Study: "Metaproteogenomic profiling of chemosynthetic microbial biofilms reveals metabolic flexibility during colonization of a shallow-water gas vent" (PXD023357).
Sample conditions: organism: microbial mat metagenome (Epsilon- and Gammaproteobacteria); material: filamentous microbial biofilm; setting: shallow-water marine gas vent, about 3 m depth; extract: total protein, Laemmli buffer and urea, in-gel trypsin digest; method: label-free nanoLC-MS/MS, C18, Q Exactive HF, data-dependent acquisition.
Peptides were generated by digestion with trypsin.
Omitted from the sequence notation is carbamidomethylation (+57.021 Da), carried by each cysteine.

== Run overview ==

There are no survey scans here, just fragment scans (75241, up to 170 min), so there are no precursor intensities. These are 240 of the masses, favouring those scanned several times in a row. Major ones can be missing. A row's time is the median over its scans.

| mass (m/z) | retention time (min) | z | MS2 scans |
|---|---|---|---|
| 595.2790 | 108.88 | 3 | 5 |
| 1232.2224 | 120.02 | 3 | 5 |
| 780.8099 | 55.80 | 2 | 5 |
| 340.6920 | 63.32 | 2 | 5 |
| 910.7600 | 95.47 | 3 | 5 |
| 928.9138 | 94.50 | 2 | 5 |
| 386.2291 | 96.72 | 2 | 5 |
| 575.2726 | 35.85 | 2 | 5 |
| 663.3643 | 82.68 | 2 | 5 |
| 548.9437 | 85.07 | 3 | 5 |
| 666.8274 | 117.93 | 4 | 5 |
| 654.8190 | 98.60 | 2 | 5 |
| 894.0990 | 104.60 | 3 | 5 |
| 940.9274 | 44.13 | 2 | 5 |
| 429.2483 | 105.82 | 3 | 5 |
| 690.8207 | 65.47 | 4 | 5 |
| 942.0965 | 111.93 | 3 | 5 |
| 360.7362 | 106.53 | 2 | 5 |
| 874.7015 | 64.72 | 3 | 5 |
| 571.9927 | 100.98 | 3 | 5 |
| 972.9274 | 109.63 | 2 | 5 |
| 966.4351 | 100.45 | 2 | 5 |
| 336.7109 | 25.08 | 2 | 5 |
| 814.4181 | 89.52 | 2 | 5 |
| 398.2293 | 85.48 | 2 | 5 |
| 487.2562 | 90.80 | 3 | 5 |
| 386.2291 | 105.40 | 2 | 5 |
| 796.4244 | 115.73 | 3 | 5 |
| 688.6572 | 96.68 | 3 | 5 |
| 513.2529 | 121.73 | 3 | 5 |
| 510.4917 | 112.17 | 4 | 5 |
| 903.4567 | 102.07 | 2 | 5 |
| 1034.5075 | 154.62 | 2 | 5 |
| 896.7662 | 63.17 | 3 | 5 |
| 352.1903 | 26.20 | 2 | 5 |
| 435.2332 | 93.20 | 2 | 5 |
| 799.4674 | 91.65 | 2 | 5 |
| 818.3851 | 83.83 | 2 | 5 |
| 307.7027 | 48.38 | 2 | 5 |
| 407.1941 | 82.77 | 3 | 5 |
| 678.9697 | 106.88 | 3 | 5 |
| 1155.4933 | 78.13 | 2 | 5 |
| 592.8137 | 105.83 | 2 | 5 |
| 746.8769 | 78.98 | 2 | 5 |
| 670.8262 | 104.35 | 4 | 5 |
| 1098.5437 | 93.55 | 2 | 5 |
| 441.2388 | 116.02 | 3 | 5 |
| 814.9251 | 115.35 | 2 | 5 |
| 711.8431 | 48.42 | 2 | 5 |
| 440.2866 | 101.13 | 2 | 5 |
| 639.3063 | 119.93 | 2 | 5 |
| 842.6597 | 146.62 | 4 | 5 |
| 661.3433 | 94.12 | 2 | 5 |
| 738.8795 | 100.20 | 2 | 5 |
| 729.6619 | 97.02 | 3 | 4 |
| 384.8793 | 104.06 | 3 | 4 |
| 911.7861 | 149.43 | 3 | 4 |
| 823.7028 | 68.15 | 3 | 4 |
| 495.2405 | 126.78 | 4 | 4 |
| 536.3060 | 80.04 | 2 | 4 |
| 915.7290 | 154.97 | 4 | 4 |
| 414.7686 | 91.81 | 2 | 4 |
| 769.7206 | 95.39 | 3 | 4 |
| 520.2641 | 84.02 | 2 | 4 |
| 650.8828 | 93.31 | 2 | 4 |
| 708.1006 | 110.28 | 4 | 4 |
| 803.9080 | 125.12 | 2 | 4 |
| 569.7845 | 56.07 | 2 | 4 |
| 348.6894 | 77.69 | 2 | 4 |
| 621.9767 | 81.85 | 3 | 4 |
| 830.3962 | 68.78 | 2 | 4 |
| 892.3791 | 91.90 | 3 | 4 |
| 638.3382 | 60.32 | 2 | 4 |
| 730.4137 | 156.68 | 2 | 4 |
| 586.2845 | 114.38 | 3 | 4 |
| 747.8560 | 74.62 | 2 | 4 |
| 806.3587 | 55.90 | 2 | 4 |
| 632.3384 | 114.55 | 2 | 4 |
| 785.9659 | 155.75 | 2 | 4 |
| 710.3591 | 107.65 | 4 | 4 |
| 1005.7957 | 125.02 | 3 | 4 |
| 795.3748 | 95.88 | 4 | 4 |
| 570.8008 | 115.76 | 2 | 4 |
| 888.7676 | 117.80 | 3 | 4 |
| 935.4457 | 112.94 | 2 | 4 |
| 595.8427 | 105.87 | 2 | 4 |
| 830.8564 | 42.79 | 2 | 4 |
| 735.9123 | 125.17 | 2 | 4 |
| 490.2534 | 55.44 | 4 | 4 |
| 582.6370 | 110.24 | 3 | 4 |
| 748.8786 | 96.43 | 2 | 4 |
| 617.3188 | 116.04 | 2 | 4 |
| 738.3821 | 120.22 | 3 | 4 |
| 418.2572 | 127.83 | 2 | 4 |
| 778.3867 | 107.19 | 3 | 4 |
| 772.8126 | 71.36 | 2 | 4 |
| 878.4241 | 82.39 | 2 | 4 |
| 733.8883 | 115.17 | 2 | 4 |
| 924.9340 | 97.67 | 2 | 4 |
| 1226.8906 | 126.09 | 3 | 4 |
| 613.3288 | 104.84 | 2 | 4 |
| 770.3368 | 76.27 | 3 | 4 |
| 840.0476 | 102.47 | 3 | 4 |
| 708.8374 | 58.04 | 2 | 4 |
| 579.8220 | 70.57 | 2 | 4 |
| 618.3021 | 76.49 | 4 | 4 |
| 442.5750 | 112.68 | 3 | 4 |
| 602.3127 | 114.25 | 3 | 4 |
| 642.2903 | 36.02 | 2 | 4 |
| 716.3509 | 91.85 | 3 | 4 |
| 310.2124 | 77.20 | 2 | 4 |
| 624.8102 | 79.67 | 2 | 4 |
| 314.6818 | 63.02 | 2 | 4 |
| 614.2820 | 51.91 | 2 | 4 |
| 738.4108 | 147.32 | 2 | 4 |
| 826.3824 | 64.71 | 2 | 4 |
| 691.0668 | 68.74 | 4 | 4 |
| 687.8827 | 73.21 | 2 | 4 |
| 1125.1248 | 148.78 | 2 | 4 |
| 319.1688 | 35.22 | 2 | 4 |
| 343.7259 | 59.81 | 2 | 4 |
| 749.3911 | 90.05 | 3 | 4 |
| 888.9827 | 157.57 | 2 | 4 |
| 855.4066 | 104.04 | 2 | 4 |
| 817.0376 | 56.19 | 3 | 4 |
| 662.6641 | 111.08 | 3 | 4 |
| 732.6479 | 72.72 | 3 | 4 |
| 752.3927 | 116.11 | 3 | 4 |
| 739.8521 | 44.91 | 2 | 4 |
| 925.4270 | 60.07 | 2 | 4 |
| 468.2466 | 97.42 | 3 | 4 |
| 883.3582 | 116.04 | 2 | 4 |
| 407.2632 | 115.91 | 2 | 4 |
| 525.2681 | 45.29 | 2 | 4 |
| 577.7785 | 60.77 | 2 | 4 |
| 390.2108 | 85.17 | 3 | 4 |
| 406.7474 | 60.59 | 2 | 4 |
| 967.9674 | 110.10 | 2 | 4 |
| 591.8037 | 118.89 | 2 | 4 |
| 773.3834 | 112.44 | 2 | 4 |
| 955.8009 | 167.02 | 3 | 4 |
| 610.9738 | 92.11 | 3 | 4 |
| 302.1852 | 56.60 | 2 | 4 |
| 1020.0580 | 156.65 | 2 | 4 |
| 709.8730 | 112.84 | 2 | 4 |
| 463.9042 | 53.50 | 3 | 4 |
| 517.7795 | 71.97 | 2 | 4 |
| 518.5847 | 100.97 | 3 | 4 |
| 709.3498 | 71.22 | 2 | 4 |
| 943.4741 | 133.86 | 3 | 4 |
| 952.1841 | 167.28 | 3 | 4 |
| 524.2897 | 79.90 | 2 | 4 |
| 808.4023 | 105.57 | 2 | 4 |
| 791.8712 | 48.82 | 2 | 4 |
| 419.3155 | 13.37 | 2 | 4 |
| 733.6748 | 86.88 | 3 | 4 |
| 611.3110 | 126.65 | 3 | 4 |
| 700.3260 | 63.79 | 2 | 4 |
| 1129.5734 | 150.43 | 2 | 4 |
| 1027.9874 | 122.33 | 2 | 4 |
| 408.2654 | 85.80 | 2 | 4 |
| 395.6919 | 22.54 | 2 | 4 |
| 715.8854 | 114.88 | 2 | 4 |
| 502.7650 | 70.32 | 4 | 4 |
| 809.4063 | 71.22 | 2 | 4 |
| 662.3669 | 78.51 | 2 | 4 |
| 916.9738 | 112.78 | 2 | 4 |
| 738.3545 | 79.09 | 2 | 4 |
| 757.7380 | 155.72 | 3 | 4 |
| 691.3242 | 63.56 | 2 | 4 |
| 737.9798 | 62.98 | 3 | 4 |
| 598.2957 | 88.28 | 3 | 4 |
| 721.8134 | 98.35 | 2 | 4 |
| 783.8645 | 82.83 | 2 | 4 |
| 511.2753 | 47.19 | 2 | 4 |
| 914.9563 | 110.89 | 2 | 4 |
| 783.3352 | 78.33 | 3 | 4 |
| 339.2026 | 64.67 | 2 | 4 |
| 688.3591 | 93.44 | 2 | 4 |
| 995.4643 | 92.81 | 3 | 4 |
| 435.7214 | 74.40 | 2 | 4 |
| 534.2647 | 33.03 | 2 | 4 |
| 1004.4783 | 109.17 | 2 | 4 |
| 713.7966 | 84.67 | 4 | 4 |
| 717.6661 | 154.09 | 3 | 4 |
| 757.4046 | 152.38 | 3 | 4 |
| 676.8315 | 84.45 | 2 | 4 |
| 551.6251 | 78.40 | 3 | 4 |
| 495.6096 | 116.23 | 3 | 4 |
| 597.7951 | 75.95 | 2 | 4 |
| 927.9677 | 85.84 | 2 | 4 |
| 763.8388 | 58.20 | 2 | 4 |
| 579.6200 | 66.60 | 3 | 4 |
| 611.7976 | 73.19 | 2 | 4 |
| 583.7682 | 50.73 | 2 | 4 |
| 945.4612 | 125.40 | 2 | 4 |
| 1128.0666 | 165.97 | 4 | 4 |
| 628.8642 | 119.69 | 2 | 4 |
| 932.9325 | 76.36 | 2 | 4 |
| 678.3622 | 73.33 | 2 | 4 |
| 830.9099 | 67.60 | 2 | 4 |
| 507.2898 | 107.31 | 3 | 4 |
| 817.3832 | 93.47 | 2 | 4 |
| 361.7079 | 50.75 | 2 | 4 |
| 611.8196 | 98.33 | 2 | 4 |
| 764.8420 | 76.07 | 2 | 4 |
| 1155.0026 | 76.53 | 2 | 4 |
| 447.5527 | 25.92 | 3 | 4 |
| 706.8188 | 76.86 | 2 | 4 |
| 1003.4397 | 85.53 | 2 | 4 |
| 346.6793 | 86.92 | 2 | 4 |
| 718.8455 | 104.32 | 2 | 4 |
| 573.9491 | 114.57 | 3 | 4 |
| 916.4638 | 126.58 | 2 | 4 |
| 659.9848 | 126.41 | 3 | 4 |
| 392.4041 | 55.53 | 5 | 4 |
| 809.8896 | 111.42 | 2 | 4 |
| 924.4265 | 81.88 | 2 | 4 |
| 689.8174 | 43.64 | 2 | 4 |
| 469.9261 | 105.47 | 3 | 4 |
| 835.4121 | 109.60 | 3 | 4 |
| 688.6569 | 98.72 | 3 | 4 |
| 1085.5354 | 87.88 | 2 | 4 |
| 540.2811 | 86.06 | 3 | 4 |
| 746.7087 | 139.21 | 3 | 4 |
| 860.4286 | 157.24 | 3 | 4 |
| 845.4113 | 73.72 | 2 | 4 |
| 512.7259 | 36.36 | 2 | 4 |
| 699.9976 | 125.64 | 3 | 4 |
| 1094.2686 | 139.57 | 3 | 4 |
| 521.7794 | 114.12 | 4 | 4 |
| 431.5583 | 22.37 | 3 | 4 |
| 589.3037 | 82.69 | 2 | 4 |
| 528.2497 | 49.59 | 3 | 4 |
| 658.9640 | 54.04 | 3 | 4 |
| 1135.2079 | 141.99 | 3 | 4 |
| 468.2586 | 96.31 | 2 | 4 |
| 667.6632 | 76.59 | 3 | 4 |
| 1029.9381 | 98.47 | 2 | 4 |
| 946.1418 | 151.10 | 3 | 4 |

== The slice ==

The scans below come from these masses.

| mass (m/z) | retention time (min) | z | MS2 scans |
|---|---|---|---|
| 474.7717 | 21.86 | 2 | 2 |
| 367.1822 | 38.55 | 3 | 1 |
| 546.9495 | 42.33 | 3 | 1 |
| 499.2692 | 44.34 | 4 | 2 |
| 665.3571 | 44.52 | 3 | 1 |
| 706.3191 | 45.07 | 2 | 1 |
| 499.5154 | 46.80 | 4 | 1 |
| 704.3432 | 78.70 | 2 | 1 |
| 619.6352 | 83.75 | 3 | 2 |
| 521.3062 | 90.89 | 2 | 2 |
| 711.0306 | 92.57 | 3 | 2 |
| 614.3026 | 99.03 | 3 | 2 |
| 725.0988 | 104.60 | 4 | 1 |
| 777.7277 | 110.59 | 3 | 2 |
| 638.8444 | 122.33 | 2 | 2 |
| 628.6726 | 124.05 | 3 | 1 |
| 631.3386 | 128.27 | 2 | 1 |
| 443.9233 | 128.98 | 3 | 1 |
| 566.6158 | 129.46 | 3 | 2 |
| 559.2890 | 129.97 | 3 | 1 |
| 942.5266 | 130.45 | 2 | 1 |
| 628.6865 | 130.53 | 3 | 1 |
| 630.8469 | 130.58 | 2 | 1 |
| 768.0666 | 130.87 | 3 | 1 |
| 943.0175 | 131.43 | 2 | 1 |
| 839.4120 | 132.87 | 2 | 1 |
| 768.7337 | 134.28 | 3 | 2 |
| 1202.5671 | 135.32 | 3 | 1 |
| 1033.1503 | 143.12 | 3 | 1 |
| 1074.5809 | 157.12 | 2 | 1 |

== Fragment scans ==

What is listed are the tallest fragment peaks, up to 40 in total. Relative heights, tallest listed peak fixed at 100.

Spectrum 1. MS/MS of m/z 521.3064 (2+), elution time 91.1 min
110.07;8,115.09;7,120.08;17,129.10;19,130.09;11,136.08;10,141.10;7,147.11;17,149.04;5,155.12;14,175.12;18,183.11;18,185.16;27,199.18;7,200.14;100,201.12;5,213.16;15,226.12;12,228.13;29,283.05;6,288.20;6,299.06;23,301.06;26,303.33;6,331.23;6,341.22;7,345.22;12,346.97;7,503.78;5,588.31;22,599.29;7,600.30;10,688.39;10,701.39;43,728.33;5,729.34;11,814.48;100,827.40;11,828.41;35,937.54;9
Candidate peptides: {"NILLNEGIR": "tentative, 60%", "NLLLNEGIR": "speculative, 25%"}
The sequence fits with Ile and with Leu.
Interpreted peaks, taking the likeliest candidate:
ion	m/z
y1	175.12
y2	288.20
y3	345.22
y5	588.31
y6	701.39
y7	814.48
b2	228.13
b3	341.22
a2	200.14

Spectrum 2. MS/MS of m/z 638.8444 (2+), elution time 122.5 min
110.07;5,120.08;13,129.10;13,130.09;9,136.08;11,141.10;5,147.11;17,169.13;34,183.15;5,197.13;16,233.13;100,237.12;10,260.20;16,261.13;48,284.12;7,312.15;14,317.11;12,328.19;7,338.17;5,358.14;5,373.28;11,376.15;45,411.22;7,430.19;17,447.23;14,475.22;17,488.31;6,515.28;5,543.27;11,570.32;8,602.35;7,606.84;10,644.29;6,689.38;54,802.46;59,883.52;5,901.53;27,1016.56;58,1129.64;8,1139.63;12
Candidate peptides: {"M(ox)LDVISNDLLK": "firm, 99%"}
Interpreted peaks:
ion	m/z
y1	147.11
y2	260.20
y3	373.28
y4	488.31
y5	602.35
y6	689.38
y7	802.46
y8	901.53
y9	1016.56
y10	1129.64
b2	261.13
b3	376.15
b4	475.22
y1-H2O	129.10
y1-NH3	130.09
y8-H2O	883.52
b2-CH4SO	197.13
b3-CH4SO	312.15
b3-H2O	358.14
b4-CH4SO	411.22
a2	233.13
a4	447.23
prec-CH4SO²⁺	606.84
internal SND	317.11
internal LDV	328.19
internal ISND	430.19

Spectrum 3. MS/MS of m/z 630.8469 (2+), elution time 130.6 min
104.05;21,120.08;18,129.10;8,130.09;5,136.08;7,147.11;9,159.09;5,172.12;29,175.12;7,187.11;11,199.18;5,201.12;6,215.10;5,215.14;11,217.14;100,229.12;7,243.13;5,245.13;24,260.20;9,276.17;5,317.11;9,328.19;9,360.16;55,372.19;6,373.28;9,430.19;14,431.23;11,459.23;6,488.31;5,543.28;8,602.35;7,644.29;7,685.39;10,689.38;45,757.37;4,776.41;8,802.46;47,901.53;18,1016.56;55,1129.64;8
Relative to scan 2, the neutral mass is about 15.99 Da lighter. Recurring here: scan 2's y3, y4, y5, y6, y7, y8, y9 and y10. Shifted by that mass: scan 2's b2 to 245.13, b3 to 360.16, b4 to 459.23.
Candidate peptides: {"MLDVISNDLLK": "firm, 99%"}
Interpreted peaks:
ion	m/z
y1	147.11
y2	260.20
y3	373.28
y4	488.31
y5	602.35
y6	689.38
y7	802.46
y8	901.53
y9	1016.56
y10	1129.64
b2	245.13
b3	360.16
b4	459.23
y1-H2O	129.10
y1-NH3	130.09
a2	217.14
a4	431.23
internal DV-CO	187.11
internal IS	201.12
internal DV	215.10
internal LD	229.12
internal SND	317.11
internal LDV	328.19
internal ISND	430.19
immonium M	104.05

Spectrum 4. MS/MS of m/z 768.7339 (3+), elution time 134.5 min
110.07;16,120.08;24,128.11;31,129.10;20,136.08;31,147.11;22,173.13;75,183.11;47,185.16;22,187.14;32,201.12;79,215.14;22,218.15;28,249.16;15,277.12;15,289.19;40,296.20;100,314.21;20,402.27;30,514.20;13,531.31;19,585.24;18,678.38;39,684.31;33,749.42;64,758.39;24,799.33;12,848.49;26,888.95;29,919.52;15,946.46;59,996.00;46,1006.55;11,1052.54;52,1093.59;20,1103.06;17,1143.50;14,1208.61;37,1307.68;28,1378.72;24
Candidate peptides: {"VTLVDGGFHAVDSSAVAFEIAAK": "firm, 99%"}
Interpreted peaks:
ion	m/z
y1	147.11
y2	218.15
y3	289.19
y4	402.27
y5	531.31
y6	678.38
y7	749.42
y8	848.49
y9	919.52
y10	1006.55
y11	1093.59
y12	1208.61
y13	1307.68
y14	1378.72
y15²⁺	758.39
y18²⁺	888.95
y19²⁺	946.46
y20²⁺	996.00
y21²⁺	1052.54
y22²⁺	1103.06
b2	201.12
b3	314.21
y1-H2O	129.10
b2-H2O	183.11
b3-H2O	296.20
a2	173.13
internal TL-CO	187.14
internal TL	215.14
internal FE	277.12
immonium H	110.07
immonium F	120.08

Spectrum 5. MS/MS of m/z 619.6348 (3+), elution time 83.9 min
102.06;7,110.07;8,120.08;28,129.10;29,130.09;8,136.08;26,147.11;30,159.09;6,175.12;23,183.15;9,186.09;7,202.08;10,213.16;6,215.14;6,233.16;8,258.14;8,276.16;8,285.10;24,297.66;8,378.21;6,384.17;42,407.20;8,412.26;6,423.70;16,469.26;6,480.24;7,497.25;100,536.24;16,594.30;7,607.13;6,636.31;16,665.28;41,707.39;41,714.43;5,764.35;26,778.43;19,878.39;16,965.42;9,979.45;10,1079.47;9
Candidate peptides: {"M(ox)HVIPLANSNVEEMEK": "firm, 99%"}
Interpreted peaks:
ion	m/z
y1	147.11
y2	276.16
y3	407.20
y4	536.24
y5	665.28
y6	764.35
y7	878.39
y8	965.42
y9	1079.47
b2	285.10
b3	384.17
b4	497.25
b5	594.30
b5²⁺	297.66
b6	707.39
b7	778.43
y1-H2O	129.10
y1-NH3	130.09
y2-H2O	258.14
b7-CH4SO	714.43
a4	469.26
internal AN	186.09
internal NS	202.08
internal VI	213.16
immonium E	102.06
immonium H	110.07

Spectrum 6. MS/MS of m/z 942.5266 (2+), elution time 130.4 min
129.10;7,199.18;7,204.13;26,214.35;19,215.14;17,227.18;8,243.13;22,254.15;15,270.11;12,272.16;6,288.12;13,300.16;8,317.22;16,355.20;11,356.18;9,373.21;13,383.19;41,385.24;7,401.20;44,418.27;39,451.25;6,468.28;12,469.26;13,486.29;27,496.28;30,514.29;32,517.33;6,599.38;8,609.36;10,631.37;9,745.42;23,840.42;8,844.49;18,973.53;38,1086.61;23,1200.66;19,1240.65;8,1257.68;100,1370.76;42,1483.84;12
Candidate peptides: {"IEGTLIGNIEVNNVTIGK": "firm, 98%"}
Interpreted peaks:
ion	m/z
y2	204.13
y3	317.22
y4	418.27
y5	517.33
y6	631.37
y7	745.42
y8	844.49
y9	973.53
y10	1086.61
y11	1200.66
y12	1257.68
y13	1370.76
y14	1483.84
b2	243.13
b3	300.16
b4	401.20
b5	514.29
y1-H2O	129.10
y12-NH3	1240.65
b4-H2O	383.19
b5-H2O	496.28
b6-H2O	609.36
a2	215.14
a3	272.16
a4	373.21
a5	486.29
internal LI-CO	199.18
internal LI	227.18
internal EGT-H2O	270.11
internal EGT	288.12
internal GTLI	385.24

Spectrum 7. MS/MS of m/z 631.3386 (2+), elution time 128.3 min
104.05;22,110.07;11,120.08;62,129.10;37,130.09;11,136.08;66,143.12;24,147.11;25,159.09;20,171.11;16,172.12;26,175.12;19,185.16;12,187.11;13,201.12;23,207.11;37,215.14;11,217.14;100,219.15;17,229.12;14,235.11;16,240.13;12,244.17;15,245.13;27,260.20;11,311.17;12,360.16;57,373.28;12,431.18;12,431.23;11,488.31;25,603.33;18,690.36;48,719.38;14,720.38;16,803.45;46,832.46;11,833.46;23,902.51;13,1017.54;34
Against scan 3, the neutral mass is about 0.98 Da heavier. Shared peaks include that scan's b2, b3, y1, y2, y3 and y4. Moved by the same mass: scan 3's y5 to 603.33, y6 to 690.36, y7 to 803.45, y8 to 902.51, y9 to 1017.54.
Candidate peptides: {"MLDVISN(deam)DLLK": "firm, 99%"}
Interpreted peaks:
ion	m/z
y1	147.11
y2	260.20
y3	373.28
y4	488.31
y5	603.33
y6	690.36
y7	803.45
y8	902.51
y9	1017.54
b2	245.13
b3	360.16
y1-H2O	129.10
y1-NH3	130.09
a2	217.14
internal IS	201.12
internal LD	229.12
internal ISN(deam)D	431.18
immonium M	104.05

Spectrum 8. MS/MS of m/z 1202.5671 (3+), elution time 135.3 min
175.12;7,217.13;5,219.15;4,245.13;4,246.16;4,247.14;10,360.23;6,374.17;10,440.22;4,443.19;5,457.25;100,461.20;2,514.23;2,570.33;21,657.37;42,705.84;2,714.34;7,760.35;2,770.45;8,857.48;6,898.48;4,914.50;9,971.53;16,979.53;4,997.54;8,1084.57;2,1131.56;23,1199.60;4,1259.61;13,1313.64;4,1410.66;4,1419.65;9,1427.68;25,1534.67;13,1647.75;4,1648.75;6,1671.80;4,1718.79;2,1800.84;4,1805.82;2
Candidate peptides: {"FVIISGHGSVSDNNPFESALDCGACGGSISLPNAR": "firm, 99%"}
Interpreted peaks:
ion	m/z
y1	175.12
y2	246.16
y4	457.25
y5	570.33
y6	657.37
y7	770.45
y8	857.48
y9	914.50
y10	971.53
y11	1131.56
y13	1259.61
y14	1419.65
y15	1534.67
y16	1647.75
y17	1718.79
y18	1805.82
b2	247.14
b3	360.23
b9	898.48
b10	997.54
b11	1084.57
b12	1199.60
b13	1313.64
b14	1427.68
b14²⁺	714.34
b16	1671.80
b17	1800.84
y4-NH3	440.22
b10-H2O	979.53
b14-NH3	1410.66
b14-NH3²⁺	705.84
a2	219.15
internal PF-CO	217.13
internal PF	245.13
internal PFE	374.17
internal PFES	461.20
y16+i	1648.75

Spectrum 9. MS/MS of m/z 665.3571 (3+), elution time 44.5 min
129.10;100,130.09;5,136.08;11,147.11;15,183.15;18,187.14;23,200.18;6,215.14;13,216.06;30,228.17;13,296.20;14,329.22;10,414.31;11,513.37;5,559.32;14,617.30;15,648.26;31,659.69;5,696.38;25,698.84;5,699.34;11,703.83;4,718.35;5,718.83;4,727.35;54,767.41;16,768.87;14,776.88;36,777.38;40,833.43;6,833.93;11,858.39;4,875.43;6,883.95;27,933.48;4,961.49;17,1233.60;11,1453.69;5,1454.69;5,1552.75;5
Candidate peptides: {"KVTIVGYGSQGHAHANNLK": "firm, 99%"}
Interpreted peaks:
ion	m/z
y1	147.11
y5	559.32
y6	696.38
y7	767.41
y9	961.49
y12	1233.60
y12²⁺	617.30
y13²⁺	698.84
y14	1453.69
y14²⁺	727.35
y15	1552.75
y15²⁺	776.88
y16²⁺	833.43
y17²⁺	883.95
y18²⁺	933.48
b2	228.17
b3	329.22
y1-H2O	129.10
y1-NH3	130.09
y14-H2O²⁺	718.35
y14-NH3²⁺	718.83
y17-NH3²⁺	875.43
a2	200.18
prec-NH3³⁺	659.69
internal TI-CO	187.14
internal TI	215.14
immonium Y	136.08
y15²⁺+i	777.38
y16²⁺+i	833.93
y14+i	1454.69

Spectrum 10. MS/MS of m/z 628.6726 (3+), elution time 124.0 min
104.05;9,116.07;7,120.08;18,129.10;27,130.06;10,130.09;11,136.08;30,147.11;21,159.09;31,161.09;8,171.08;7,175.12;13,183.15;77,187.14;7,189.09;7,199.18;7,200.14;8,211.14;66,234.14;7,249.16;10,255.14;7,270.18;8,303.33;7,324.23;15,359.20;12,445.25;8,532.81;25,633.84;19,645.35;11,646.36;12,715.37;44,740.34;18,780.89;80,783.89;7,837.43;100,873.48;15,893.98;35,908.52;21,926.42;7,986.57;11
Candidate peptides: {"PLIMYSDRPPLLESPR": "firm, 99%"}
Interpreted peaks:
ion	m/z
y1	175.12
y3	359.20
y8	908.52
y9²⁺	532.81
y11²⁺	633.84
y12²⁺	715.37
y13²⁺	780.89
y14²⁺	837.43
y15²⁺	893.98
b2	211.14
b3	324.23
y2-NH3	255.14
a2	183.15
immonium M	104.05
immonium Y	136.08

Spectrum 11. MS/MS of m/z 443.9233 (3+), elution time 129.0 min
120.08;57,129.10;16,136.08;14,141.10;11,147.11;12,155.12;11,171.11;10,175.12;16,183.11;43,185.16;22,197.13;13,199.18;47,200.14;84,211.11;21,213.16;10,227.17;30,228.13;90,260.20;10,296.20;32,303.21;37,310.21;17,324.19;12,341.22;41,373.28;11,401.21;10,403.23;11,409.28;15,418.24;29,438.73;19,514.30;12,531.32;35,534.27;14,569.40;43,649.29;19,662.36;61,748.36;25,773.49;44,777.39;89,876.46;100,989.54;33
Candidate peptides: {"INLIVDMIDRK": "firm, 99%"}
Interpreted peaks:
ion	m/z
y1	147.11
y2	303.21
y3	418.24
y4	531.32
y5	662.36
y6	777.39
y7	876.46
y7²⁺	438.73
y8	989.54
b2	228.13
b3	341.22
y1-H2O	129.10
y3-NH3	401.21
y4-NH3	514.30
b2-NH3	211.11
b3-NH3	324.19
a2	200.14
internal IV-CO	185.16
internal LI-CO	199.18
internal IV	213.16
internal LI	227.17

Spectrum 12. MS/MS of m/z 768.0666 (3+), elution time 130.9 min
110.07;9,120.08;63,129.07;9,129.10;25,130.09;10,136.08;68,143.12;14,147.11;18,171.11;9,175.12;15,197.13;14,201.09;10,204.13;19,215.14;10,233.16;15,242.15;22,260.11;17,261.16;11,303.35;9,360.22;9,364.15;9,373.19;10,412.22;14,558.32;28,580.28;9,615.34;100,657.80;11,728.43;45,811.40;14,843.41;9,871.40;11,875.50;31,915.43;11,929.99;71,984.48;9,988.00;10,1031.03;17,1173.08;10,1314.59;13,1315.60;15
Candidate peptides: {"AGLSDPNRPN(deam)GSFLFLGPTGVGK": "good, 85%", "something else": "speculative, 15%"}
Interpreted peaks:
ion	m/z
y1	147.11
y2	204.13
y4	360.22
y6	558.32
y7	615.34
y8	728.43
y9	875.50
y18²⁺	929.99
y20²⁺	1031.03
b2	129.07
b3	242.15
b8	811.40
b13	1314.59
b13²⁺	657.80
y1-H2O	129.10
y1-NH3	130.09
internal GL-CO	143.12
internal GL	171.11
internal FL-CO	233.16
internal FL	261.16
internal PTGVG	412.22
internal PNRPN(deam)	580.28
immonium F	120.08
b13+i	1315.60

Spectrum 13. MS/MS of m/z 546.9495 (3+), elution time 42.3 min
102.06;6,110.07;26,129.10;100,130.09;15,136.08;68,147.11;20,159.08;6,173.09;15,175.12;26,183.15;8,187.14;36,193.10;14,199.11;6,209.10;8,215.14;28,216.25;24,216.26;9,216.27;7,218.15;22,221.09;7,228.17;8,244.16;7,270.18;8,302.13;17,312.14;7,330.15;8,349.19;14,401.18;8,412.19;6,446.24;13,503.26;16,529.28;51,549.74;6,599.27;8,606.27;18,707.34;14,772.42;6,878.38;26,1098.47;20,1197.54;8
Against scan 9, the neutral mass is about 355.22 Da lighter. Recurring here: that scan's b2. Moved by the same mass, divided by the ion's charge: that scan's y7 to 412.19 (y4 here), y9 to 606.27 (y6 here), y12 to 878.38 (y9 here), y14 to 1098.47 (y11 here), y14²⁺ to 549.74 (y11²⁺ here).
Candidate peptides: {"KVTIVGYGSQGHAHAN": "good, 90%"}
Interpreted peaks:
ion	m/z
y4	412.19
y6	606.27
y9	878.38
y11	1098.47
y11²⁺	549.74
y12	1197.54
y12²⁺	599.27
b2	228.17
internal IVG	270.18
immonium H	110.07
immonium Y	136.08

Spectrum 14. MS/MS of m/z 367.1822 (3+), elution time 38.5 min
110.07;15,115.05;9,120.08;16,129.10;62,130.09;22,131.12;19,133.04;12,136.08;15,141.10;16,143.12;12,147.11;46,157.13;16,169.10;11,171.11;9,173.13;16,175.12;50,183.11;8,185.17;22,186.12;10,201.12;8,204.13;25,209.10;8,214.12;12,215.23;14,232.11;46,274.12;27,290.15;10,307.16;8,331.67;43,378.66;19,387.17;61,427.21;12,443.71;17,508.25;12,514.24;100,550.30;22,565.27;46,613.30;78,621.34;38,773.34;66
Candidate peptides: {"GGVICVSHDR": "firm, 99%"}
Interpreted peaks:
ion	m/z
y1	175.12
y2	290.15
y3	427.21
y4	514.24
y5	613.30
y5²⁺	307.16
y6	773.34
y6²⁺	387.17
y7²⁺	443.71
b2	115.05
b3	214.12
y6-NH3²⁺	378.66
a3	186.12
internal IC	274.12
immonium H	110.07
immonium C(cam)	133.04

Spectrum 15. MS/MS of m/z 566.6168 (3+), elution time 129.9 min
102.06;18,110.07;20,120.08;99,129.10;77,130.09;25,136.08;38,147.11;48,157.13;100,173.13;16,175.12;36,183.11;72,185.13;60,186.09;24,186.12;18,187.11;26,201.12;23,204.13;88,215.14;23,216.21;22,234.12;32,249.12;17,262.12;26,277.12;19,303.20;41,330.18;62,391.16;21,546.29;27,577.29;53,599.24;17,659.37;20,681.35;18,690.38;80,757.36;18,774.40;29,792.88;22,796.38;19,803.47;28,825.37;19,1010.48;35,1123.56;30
Candidate peptides: {"IANFEIDVDINEVGK with a sodium ion in place of a proton (+21.982 Da) (unlocalised)": "good, 90%"}
Interpreted peaks:
ion	m/z
y1	147.11
y2	204.13
y3	303.20
y5	546.29
y6	659.37
y7	774.40
y9	1010.48
y10	1123.56
y13²⁺	757.36
y14²⁺	792.88
b2	185.13
b7	825.37
y1-H2O	129.10
y1-NH3	130.09
y2-H2O	186.12
y2-NH3	187.11
a2	157.13
internal AN	186.09
internal NF-CO	234.12
internal FE-CO	249.12
internal NF	262.12
internal FE	277.12
internal NFE	391.16
immonium E	102.06
immonium F	120.08

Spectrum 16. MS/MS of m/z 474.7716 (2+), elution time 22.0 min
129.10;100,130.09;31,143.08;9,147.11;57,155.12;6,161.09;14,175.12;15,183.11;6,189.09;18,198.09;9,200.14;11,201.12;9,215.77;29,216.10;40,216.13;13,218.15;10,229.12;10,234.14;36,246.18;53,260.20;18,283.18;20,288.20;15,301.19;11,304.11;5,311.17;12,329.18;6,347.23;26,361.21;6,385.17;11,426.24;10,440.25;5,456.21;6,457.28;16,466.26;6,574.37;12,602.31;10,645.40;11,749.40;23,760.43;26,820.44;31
Candidate peptides: {"KAEATTLSK": "firm, 99%"}
Interpreted peaks:
ion	m/z
y1	147.11
y2	234.14
y3	347.23
y7	749.40
y8	820.44
b2	200.14
b3	329.18
b6	602.31
y1-H2O	129.10
y1-NH3	130.09
y2-H2O	216.13
b2-NH3	183.11
b3-H2O	311.17
a3	301.19
prec-NH3²⁺	466.26

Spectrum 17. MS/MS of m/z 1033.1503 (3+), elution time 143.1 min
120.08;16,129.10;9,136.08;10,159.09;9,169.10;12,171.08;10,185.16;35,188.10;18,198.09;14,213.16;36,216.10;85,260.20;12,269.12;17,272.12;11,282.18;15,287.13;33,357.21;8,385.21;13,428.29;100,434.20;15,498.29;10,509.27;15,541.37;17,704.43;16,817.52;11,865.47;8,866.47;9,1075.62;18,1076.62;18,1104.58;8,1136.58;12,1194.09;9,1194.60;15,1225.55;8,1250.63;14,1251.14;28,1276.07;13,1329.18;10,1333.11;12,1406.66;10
Candidate peptides: {"NTAFLTYDYDDSSKDDDQWLYLPALK": "good, 90%"}
Interpreted peaks:
ion	m/z
y2	260.20
y4	428.29
y5	541.37
y6	704.43
y7	817.52
y20²⁺	1225.55
y21²⁺	1276.07
b2	216.10
b3	287.13
b4	434.20
y1-H2O	129.10
b2-H2O	198.09
b3-H2O	269.12
a2	188.10
internal PA	169.10
internal LPA	282.18
immonium F	120.08
immonium Y	136.08
immonium W	159.09

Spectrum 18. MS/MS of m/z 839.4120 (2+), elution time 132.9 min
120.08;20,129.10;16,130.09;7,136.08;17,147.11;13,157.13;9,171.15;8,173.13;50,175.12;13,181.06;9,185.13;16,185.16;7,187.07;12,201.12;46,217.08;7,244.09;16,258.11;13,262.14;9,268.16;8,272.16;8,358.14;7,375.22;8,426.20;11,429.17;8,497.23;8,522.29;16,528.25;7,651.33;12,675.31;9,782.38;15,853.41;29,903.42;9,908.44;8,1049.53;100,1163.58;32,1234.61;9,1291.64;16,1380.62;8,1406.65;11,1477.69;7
Candidate peptides: {"SLADGANPVAMEFLDK": "firm, 99%"}
Interpreted peaks:
ion	m/z
y1	147.11
y2	262.14
y3	375.22
y4	522.29
y5	651.33
y6	782.38
y7	853.41
y9	1049.53
y10	1163.58
y11	1234.61
y12	1291.64
y13	1406.65
y14	1477.69
b2	201.12
b3	272.16
y1-H2O	129.10
y1-NH3	130.09
b5-H2O	426.20
b6-H2O	497.23
a2	173.13
internal LA-CO	157.13
internal LA	185.13
internal AD	187.07
internal ADG	244.09
internal PVA	268.16
internal DGAN	358.14
internal PVAME	528.25
internal PVAMEF	675.31
immonium F	120.08

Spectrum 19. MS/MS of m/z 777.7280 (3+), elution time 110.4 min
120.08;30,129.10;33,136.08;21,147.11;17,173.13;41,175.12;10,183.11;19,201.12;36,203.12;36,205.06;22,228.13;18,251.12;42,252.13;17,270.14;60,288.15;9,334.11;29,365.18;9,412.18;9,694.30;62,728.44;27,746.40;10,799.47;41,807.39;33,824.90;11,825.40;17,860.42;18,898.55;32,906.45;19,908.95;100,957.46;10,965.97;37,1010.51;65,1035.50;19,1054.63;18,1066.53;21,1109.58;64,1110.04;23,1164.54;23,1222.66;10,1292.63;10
Candidate peptides: {"ISSINPAGADLKEEVIGGCCIK": "firm, 99%"}
Interpreted peaks:
ion	m/z
y1	147.11
y6	694.30
y7	807.39
y8	906.45
y9	1035.50
y10	1164.54
y11	1292.63
y15²⁺	824.90
y16²⁺	860.42
y17²⁺	908.95
y18²⁺	965.97
b2	201.12
b3	288.15
y1-H2O	129.10
y18-NH3²⁺	957.46
b2-H2O	183.11
b3-H2O	270.14
a2	173.13
internal IN	228.13
internal PAGAD	412.18
y15²⁺+i	825.40

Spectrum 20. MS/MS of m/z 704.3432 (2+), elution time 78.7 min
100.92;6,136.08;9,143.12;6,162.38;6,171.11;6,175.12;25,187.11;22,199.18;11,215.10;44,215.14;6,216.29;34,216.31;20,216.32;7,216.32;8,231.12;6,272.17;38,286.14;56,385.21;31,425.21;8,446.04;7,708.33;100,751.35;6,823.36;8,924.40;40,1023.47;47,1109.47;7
Candidate peptides: no confident match

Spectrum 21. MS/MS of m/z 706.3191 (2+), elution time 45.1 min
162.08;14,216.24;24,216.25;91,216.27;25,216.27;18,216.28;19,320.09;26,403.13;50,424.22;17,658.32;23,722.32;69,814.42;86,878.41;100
Candidate peptides: {"DGM(ox)TIGVGAGQM(ox)SR": "tentative, 60%", "something else": "tentative, 40%"}
Interpreted peaks:
ion	m/z
y7	722.32
y9	878.41
b3	320.09
y7-CH4SO	658.32
y9-CH4SO	814.42
b4-H2O	403.13

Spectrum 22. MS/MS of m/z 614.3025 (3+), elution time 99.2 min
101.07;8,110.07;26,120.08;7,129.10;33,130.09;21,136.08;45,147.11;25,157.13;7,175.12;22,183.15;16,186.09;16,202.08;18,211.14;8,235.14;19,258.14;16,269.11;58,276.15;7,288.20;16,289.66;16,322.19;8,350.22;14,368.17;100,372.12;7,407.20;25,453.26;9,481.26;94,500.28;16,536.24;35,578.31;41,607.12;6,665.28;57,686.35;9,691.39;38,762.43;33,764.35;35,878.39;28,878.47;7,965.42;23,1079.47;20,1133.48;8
Compared with scan 5, the neutral mass is about 16.00 Da lighter. Recurring here: scan 5's y2, y3, y4, y5, y6, y7, y8 and y9. Moved by the same mass, divided by the ion's charge: that scan's b2 to 269.11, b3 to 368.17, b4 to 481.26, b5 to 578.31, b5²⁺ to 289.66.
Candidate peptides: {"MHVIPLANSNVEEMEK": "firm, 99%"}
Interpreted peaks:
ion	m/z
y1	147.11
y2	276.15
y3	407.20
y4	536.24
y5	665.28
y6	764.35
y7	878.39
y8	965.42
y9	1079.47
b2	269.11
b3	368.17
b4	481.26
b5	578.31
b5²⁺	289.66
b6	691.39
b7	762.43
y1-H2O	129.10
y1-NH3	130.09
y2-H2O	258.14
y10-NH3	1133.48
a4	453.26
internal IP-CO	183.15
internal AN	186.09
internal NS	202.08
internal IP	211.14
internal HVI	350.22
immonium H	110.07

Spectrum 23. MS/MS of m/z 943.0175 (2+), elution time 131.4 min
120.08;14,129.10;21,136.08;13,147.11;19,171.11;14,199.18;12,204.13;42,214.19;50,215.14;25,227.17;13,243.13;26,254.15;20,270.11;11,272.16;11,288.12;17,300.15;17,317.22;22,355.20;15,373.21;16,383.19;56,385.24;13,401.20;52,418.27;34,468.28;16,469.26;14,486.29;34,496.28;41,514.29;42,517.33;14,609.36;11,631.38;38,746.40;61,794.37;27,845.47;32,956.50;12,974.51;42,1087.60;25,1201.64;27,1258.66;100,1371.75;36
Against scan 6, this peptide measures about 0.98 Da heavier. Shared peaks include scan 6's b3, b4, b5, y2, y3, y4, y5 and y6. Shifted by that mass: scan 6's y7 to 746.40, y8 to 845.47, y9 to 974.51, y10 to 1087.60, y11 to 1201.64.
Candidate peptides: {"IEGTLIGNIEVN(deam)NVTIGK": "fair, 75%", "IEGTLLGNIEVN(deam)NVTIGK": "speculative, 20%"}
The sequence fits with Ile and with Leu.
Interpreted peaks, taking the likeliest candidate:
ion	m/z
y1	147.11
y2	204.13
y3	317.22
y4	418.27
y5	517.33
y6	631.38
y7	746.40
y8	845.47
y9	974.51
y10	1087.60
y11	1201.64
y12	1258.66
y13	1371.75
b2	243.13
b3	300.15
b4	401.20
b5	514.29
y1-H2O	129.10
y9-H2O	956.50
b4-H2O	383.19
b5-H2O	496.28
b6-H2O	609.36
a2	215.14
a3	272.16
a4	373.21
a5	486.29
internal IG	171.11
internal LI-CO	199.18
internal LI	227.17
internal EGT-H2O	270.11
internal EGT	288.12
internal GTLI	385.24

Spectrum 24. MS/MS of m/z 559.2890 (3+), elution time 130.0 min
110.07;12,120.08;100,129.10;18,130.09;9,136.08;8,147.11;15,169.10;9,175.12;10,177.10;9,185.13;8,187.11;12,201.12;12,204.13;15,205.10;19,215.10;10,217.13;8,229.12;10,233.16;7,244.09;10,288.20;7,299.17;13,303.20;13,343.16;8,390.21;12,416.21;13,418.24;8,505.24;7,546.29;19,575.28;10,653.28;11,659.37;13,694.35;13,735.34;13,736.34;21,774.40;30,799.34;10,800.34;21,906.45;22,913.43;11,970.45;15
Relative to scan 15, this peptide measures about 21.98 Da lighter. Recurring here: scan 15's b2, y1, y2, y3, y5, y6 and y7.
Candidate peptides: {"IANFEIDVDINEVGK": "firm, 99%"}
Interpreted peaks:
ion	m/z
y1	147.11
y2	204.13
y3	303.20
y5	546.29
y6	659.37
y7	774.40
b2	185.13
b3	299.17
b5	575.28
y1-H2O	129.10
y1-NH3	130.09
y2-NH3	187.11
internal ID-CO	201.12
internal DV	215.10
internal ID	229.12
internal NE	244.09
internal DIN	343.16
immonium F	120.08

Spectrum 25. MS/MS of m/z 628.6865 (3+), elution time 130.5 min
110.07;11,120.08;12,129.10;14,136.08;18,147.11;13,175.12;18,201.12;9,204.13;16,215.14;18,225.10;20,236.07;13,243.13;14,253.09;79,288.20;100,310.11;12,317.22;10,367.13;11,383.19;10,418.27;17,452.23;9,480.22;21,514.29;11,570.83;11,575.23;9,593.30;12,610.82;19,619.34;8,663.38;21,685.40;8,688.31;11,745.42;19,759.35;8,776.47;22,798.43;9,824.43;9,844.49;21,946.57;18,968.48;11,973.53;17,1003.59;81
Same neutral mass as scan 6, at another charge and at about the same time. Shared peaks include scan 6's b2, b5, y2, y3, y4, y7, y8 and y9.
Candidate peptides: {"IEGTLIGNIEVNNVTIGK": "firm, 98%"}
Interpreted peaks:
ion	m/z
y1	147.11
y2	204.13
y3	317.22
y4	418.27
y7	745.42
y8	844.49
y9	973.53
b2	243.13
b5	514.29
b8	798.43
y1-H2O	129.10
y4-NH3²⁺	201.12
b4-H2O	383.19
a2	215.14

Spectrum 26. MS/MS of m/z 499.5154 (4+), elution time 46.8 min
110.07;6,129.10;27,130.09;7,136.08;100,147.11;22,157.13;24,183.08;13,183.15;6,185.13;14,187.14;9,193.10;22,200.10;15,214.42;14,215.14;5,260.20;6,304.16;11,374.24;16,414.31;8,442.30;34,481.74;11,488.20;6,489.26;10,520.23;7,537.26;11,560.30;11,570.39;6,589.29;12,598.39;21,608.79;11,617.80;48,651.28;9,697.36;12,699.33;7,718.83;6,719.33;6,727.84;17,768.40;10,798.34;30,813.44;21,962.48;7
Against scan 9, this peptide measures about 0.98 Da heavier. The peaks in common include that scan's y1. Shifted by that mass, divided by the ion's charge: scan 9's y5 to 560.30, y6 to 697.36, y7 to 768.40, y9 to 962.48, y12²⁺ to 617.80.
Candidate peptides: {"KVTIVGYGSQGHAHAN(deam)NLK": "good, 85%", "KVTIVGYGSQGHAHANN(deam)LK": "speculative, 10%"}
Too few site-determining ions to place the modification firmly.
Interpreted peaks, taking the likeliest candidate:
ion	m/z
y1	147.11
y2	260.20
y3	374.24
y4	489.26
y5	560.30
y6	697.36
y7	768.40
y9	962.48
y9²⁺	481.74
y11²⁺	589.29
y12²⁺	617.80
y13²⁺	699.33
y14²⁺	727.84
b4	442.30
b6	598.39
y1-H2O	129.10
y1-NH3	130.09
y10-NH3²⁺	537.26
y12-H2O²⁺	608.79
y14-H2O²⁺	718.83
y14-NH3²⁺	719.33
a4	414.31
a6	570.39
internal TI-CO	187.14
internal TI	215.14
immonium H	110.07
immonium Y	136.08

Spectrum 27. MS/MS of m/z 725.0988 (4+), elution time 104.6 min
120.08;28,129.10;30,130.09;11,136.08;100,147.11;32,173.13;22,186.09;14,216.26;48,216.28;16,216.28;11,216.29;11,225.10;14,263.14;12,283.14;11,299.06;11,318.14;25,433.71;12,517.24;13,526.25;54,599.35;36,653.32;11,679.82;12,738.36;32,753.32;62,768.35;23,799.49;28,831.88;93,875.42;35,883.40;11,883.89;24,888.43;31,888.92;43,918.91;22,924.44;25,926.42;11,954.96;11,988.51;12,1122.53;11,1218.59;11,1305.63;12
Candidate peptides: {"SHSGAAQGGINAALGANDSTELHEFDTVK": "good, 90%"}
Interpreted peaks:
ion	m/z
y1	147.11
y6	738.36
y7	875.42
y8	988.51
y10	1218.59
y11	1305.63
y11²⁺	653.32
y15²⁺	831.88
y16²⁺	888.43
b2	225.10
b9	753.32
b10²⁺	433.71
b12²⁺	526.25
b13	1122.53
y1-H2O	129.10
y1-NH3	130.09
b12-H2O²⁺	517.24
internal QG	186.09
immonium F	120.08
y16²⁺+i	888.92

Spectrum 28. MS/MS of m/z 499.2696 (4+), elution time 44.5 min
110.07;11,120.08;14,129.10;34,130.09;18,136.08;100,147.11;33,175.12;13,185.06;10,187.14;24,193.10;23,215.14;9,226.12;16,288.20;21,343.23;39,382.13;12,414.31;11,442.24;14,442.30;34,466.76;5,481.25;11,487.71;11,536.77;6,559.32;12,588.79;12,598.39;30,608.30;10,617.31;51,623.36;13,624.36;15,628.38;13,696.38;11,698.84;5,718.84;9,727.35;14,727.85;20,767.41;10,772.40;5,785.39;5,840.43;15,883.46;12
The same neutral mass as scan 9, in a different charge state and at about the same time. Recurring here: that scan's y1, y5, y6, y7, y12²⁺, y13²⁺ and y14²⁺.
Candidate peptides: {"KVTIVGYGSQGHAHANNLK": "firm, 99%"}
Interpreted peaks:
ion	m/z
y1	147.11
y5	559.32
y6	696.38
y7	767.41
y9²⁺	481.25
y11²⁺	588.79
y12²⁺	617.31
y13²⁺	698.84
y14²⁺	727.35
b4	442.30
b6	598.39
y1-H2O	129.10
y1-NH3	130.09
y10-NH3²⁺	536.77
y12-H2O²⁺	608.30
y14-NH3²⁺	718.84
a4	414.31
internal TI-CO	187.14
internal TI	215.14
immonium H	110.07
immonium Y	136.08
y14²⁺+i	727.85

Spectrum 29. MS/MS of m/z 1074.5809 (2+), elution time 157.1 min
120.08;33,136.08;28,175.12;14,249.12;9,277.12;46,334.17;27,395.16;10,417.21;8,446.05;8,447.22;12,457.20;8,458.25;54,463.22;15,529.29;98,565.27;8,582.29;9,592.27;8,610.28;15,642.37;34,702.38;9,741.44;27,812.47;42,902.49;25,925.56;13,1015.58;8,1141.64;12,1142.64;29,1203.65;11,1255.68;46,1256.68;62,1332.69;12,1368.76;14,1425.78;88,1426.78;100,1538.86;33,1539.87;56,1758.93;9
Candidate peptides: none found

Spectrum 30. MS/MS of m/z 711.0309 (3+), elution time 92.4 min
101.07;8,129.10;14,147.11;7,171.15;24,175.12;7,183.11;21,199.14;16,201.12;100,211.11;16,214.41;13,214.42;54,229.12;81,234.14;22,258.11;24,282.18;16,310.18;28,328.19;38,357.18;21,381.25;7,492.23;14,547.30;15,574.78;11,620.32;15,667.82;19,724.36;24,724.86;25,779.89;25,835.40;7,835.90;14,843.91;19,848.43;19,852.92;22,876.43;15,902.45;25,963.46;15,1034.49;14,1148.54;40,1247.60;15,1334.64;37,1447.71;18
Candidate peptides: {"EVVVEQLSVNADEVKEESK": "firm, 99%"}
Interpreted peaks:
ion	m/z
y1	147.11
y2	234.14
y4	492.23
y5	620.32
y7	848.43
y8	963.46
y9	1034.49
y10	1148.54
y10²⁺	574.78
y11	1247.60
y12	1334.64
y12²⁺	667.82
y13	1447.71
y13²⁺	724.36
y15²⁺	852.92
y16²⁺	902.45
b2	229.12
b3	328.19
y1-H2O	129.10
y14-NH3²⁺	779.89
y15-H2O²⁺	843.91
b2-H2O	211.11
b3-H2O	310.18
b16-NH3²⁺	876.43
a2	201.12
internal VV-CO	171.15
internal VV	199.14
internal EQ	258.11
internal VEQ	357.18
immonium Q	101.07
y13²⁺+i	724.86

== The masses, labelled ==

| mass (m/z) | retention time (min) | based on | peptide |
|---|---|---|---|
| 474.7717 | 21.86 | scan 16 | KAEATTLSK |
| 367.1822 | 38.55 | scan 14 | GGVICVSHDR |
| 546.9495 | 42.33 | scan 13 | KVTIVGYGSQGHAHAN |
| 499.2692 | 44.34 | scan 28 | KVTIVGYGSQGHAHANNLK |
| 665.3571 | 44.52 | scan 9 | KVTIVGYGSQGHAHANNLK |
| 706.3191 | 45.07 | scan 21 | DGM(ox)TIGVGAGQM(ox)SR (uncertain) |
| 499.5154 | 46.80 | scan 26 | KVTIVGYGSQGHAHAN(deam)NLK (site uncertain) |
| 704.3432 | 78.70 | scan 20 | not assigned |
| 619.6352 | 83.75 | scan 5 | M(ox)HVIPLANSNVEEMEK |
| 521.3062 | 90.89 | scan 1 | NILLNEGIR (I or L uncertain) |
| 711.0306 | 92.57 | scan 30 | EVVVEQLSVNADEVKEESK |
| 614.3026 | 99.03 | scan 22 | MHVIPLANSNVEEMEK |
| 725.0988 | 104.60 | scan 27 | SHSGAAQGGINAALGANDSTELHEFDTVK |
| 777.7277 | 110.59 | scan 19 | ISSINPAGADLKEEVIGGCCIK |
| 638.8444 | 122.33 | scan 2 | M(ox)LDVISNDLLK |
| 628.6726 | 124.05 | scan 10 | PLIMYSDRPPLLESPR |
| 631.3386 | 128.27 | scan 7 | MLDVISN(deam)DLLK |
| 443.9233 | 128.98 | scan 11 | INLIVDMIDRK |
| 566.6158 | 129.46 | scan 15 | IANFEIDVDINEVGK with a sodium ion in place of a proton (+21.982 Da); the site is not settled |
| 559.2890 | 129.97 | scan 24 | IANFEIDVDINEVGK |
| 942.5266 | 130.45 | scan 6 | IEGTLIGNIEVNNVTIGK |
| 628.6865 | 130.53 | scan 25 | IEGTLIGNIEVNNVTIGK |
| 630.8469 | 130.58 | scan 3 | MLDVISNDLLK |
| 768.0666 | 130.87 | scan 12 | AGLSDPNRPN(deam)GSFLFLGPTGVGK |
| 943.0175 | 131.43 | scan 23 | IEGTLIGNIEVN(deam)NVTIGK (I or L uncertain) |
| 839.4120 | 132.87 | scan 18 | SLADGANPVAMEFLDK |
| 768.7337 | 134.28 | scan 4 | VTLVDGGFHAVDSSAVAFEIAAK |
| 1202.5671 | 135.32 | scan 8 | FVIISGHGSVSDNNPFESALDCGACGGSISLPNAR |
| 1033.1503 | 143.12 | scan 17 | NTAFLTYDYDDSSKDDDQWLYLPALK |
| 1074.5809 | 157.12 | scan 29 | not assigned |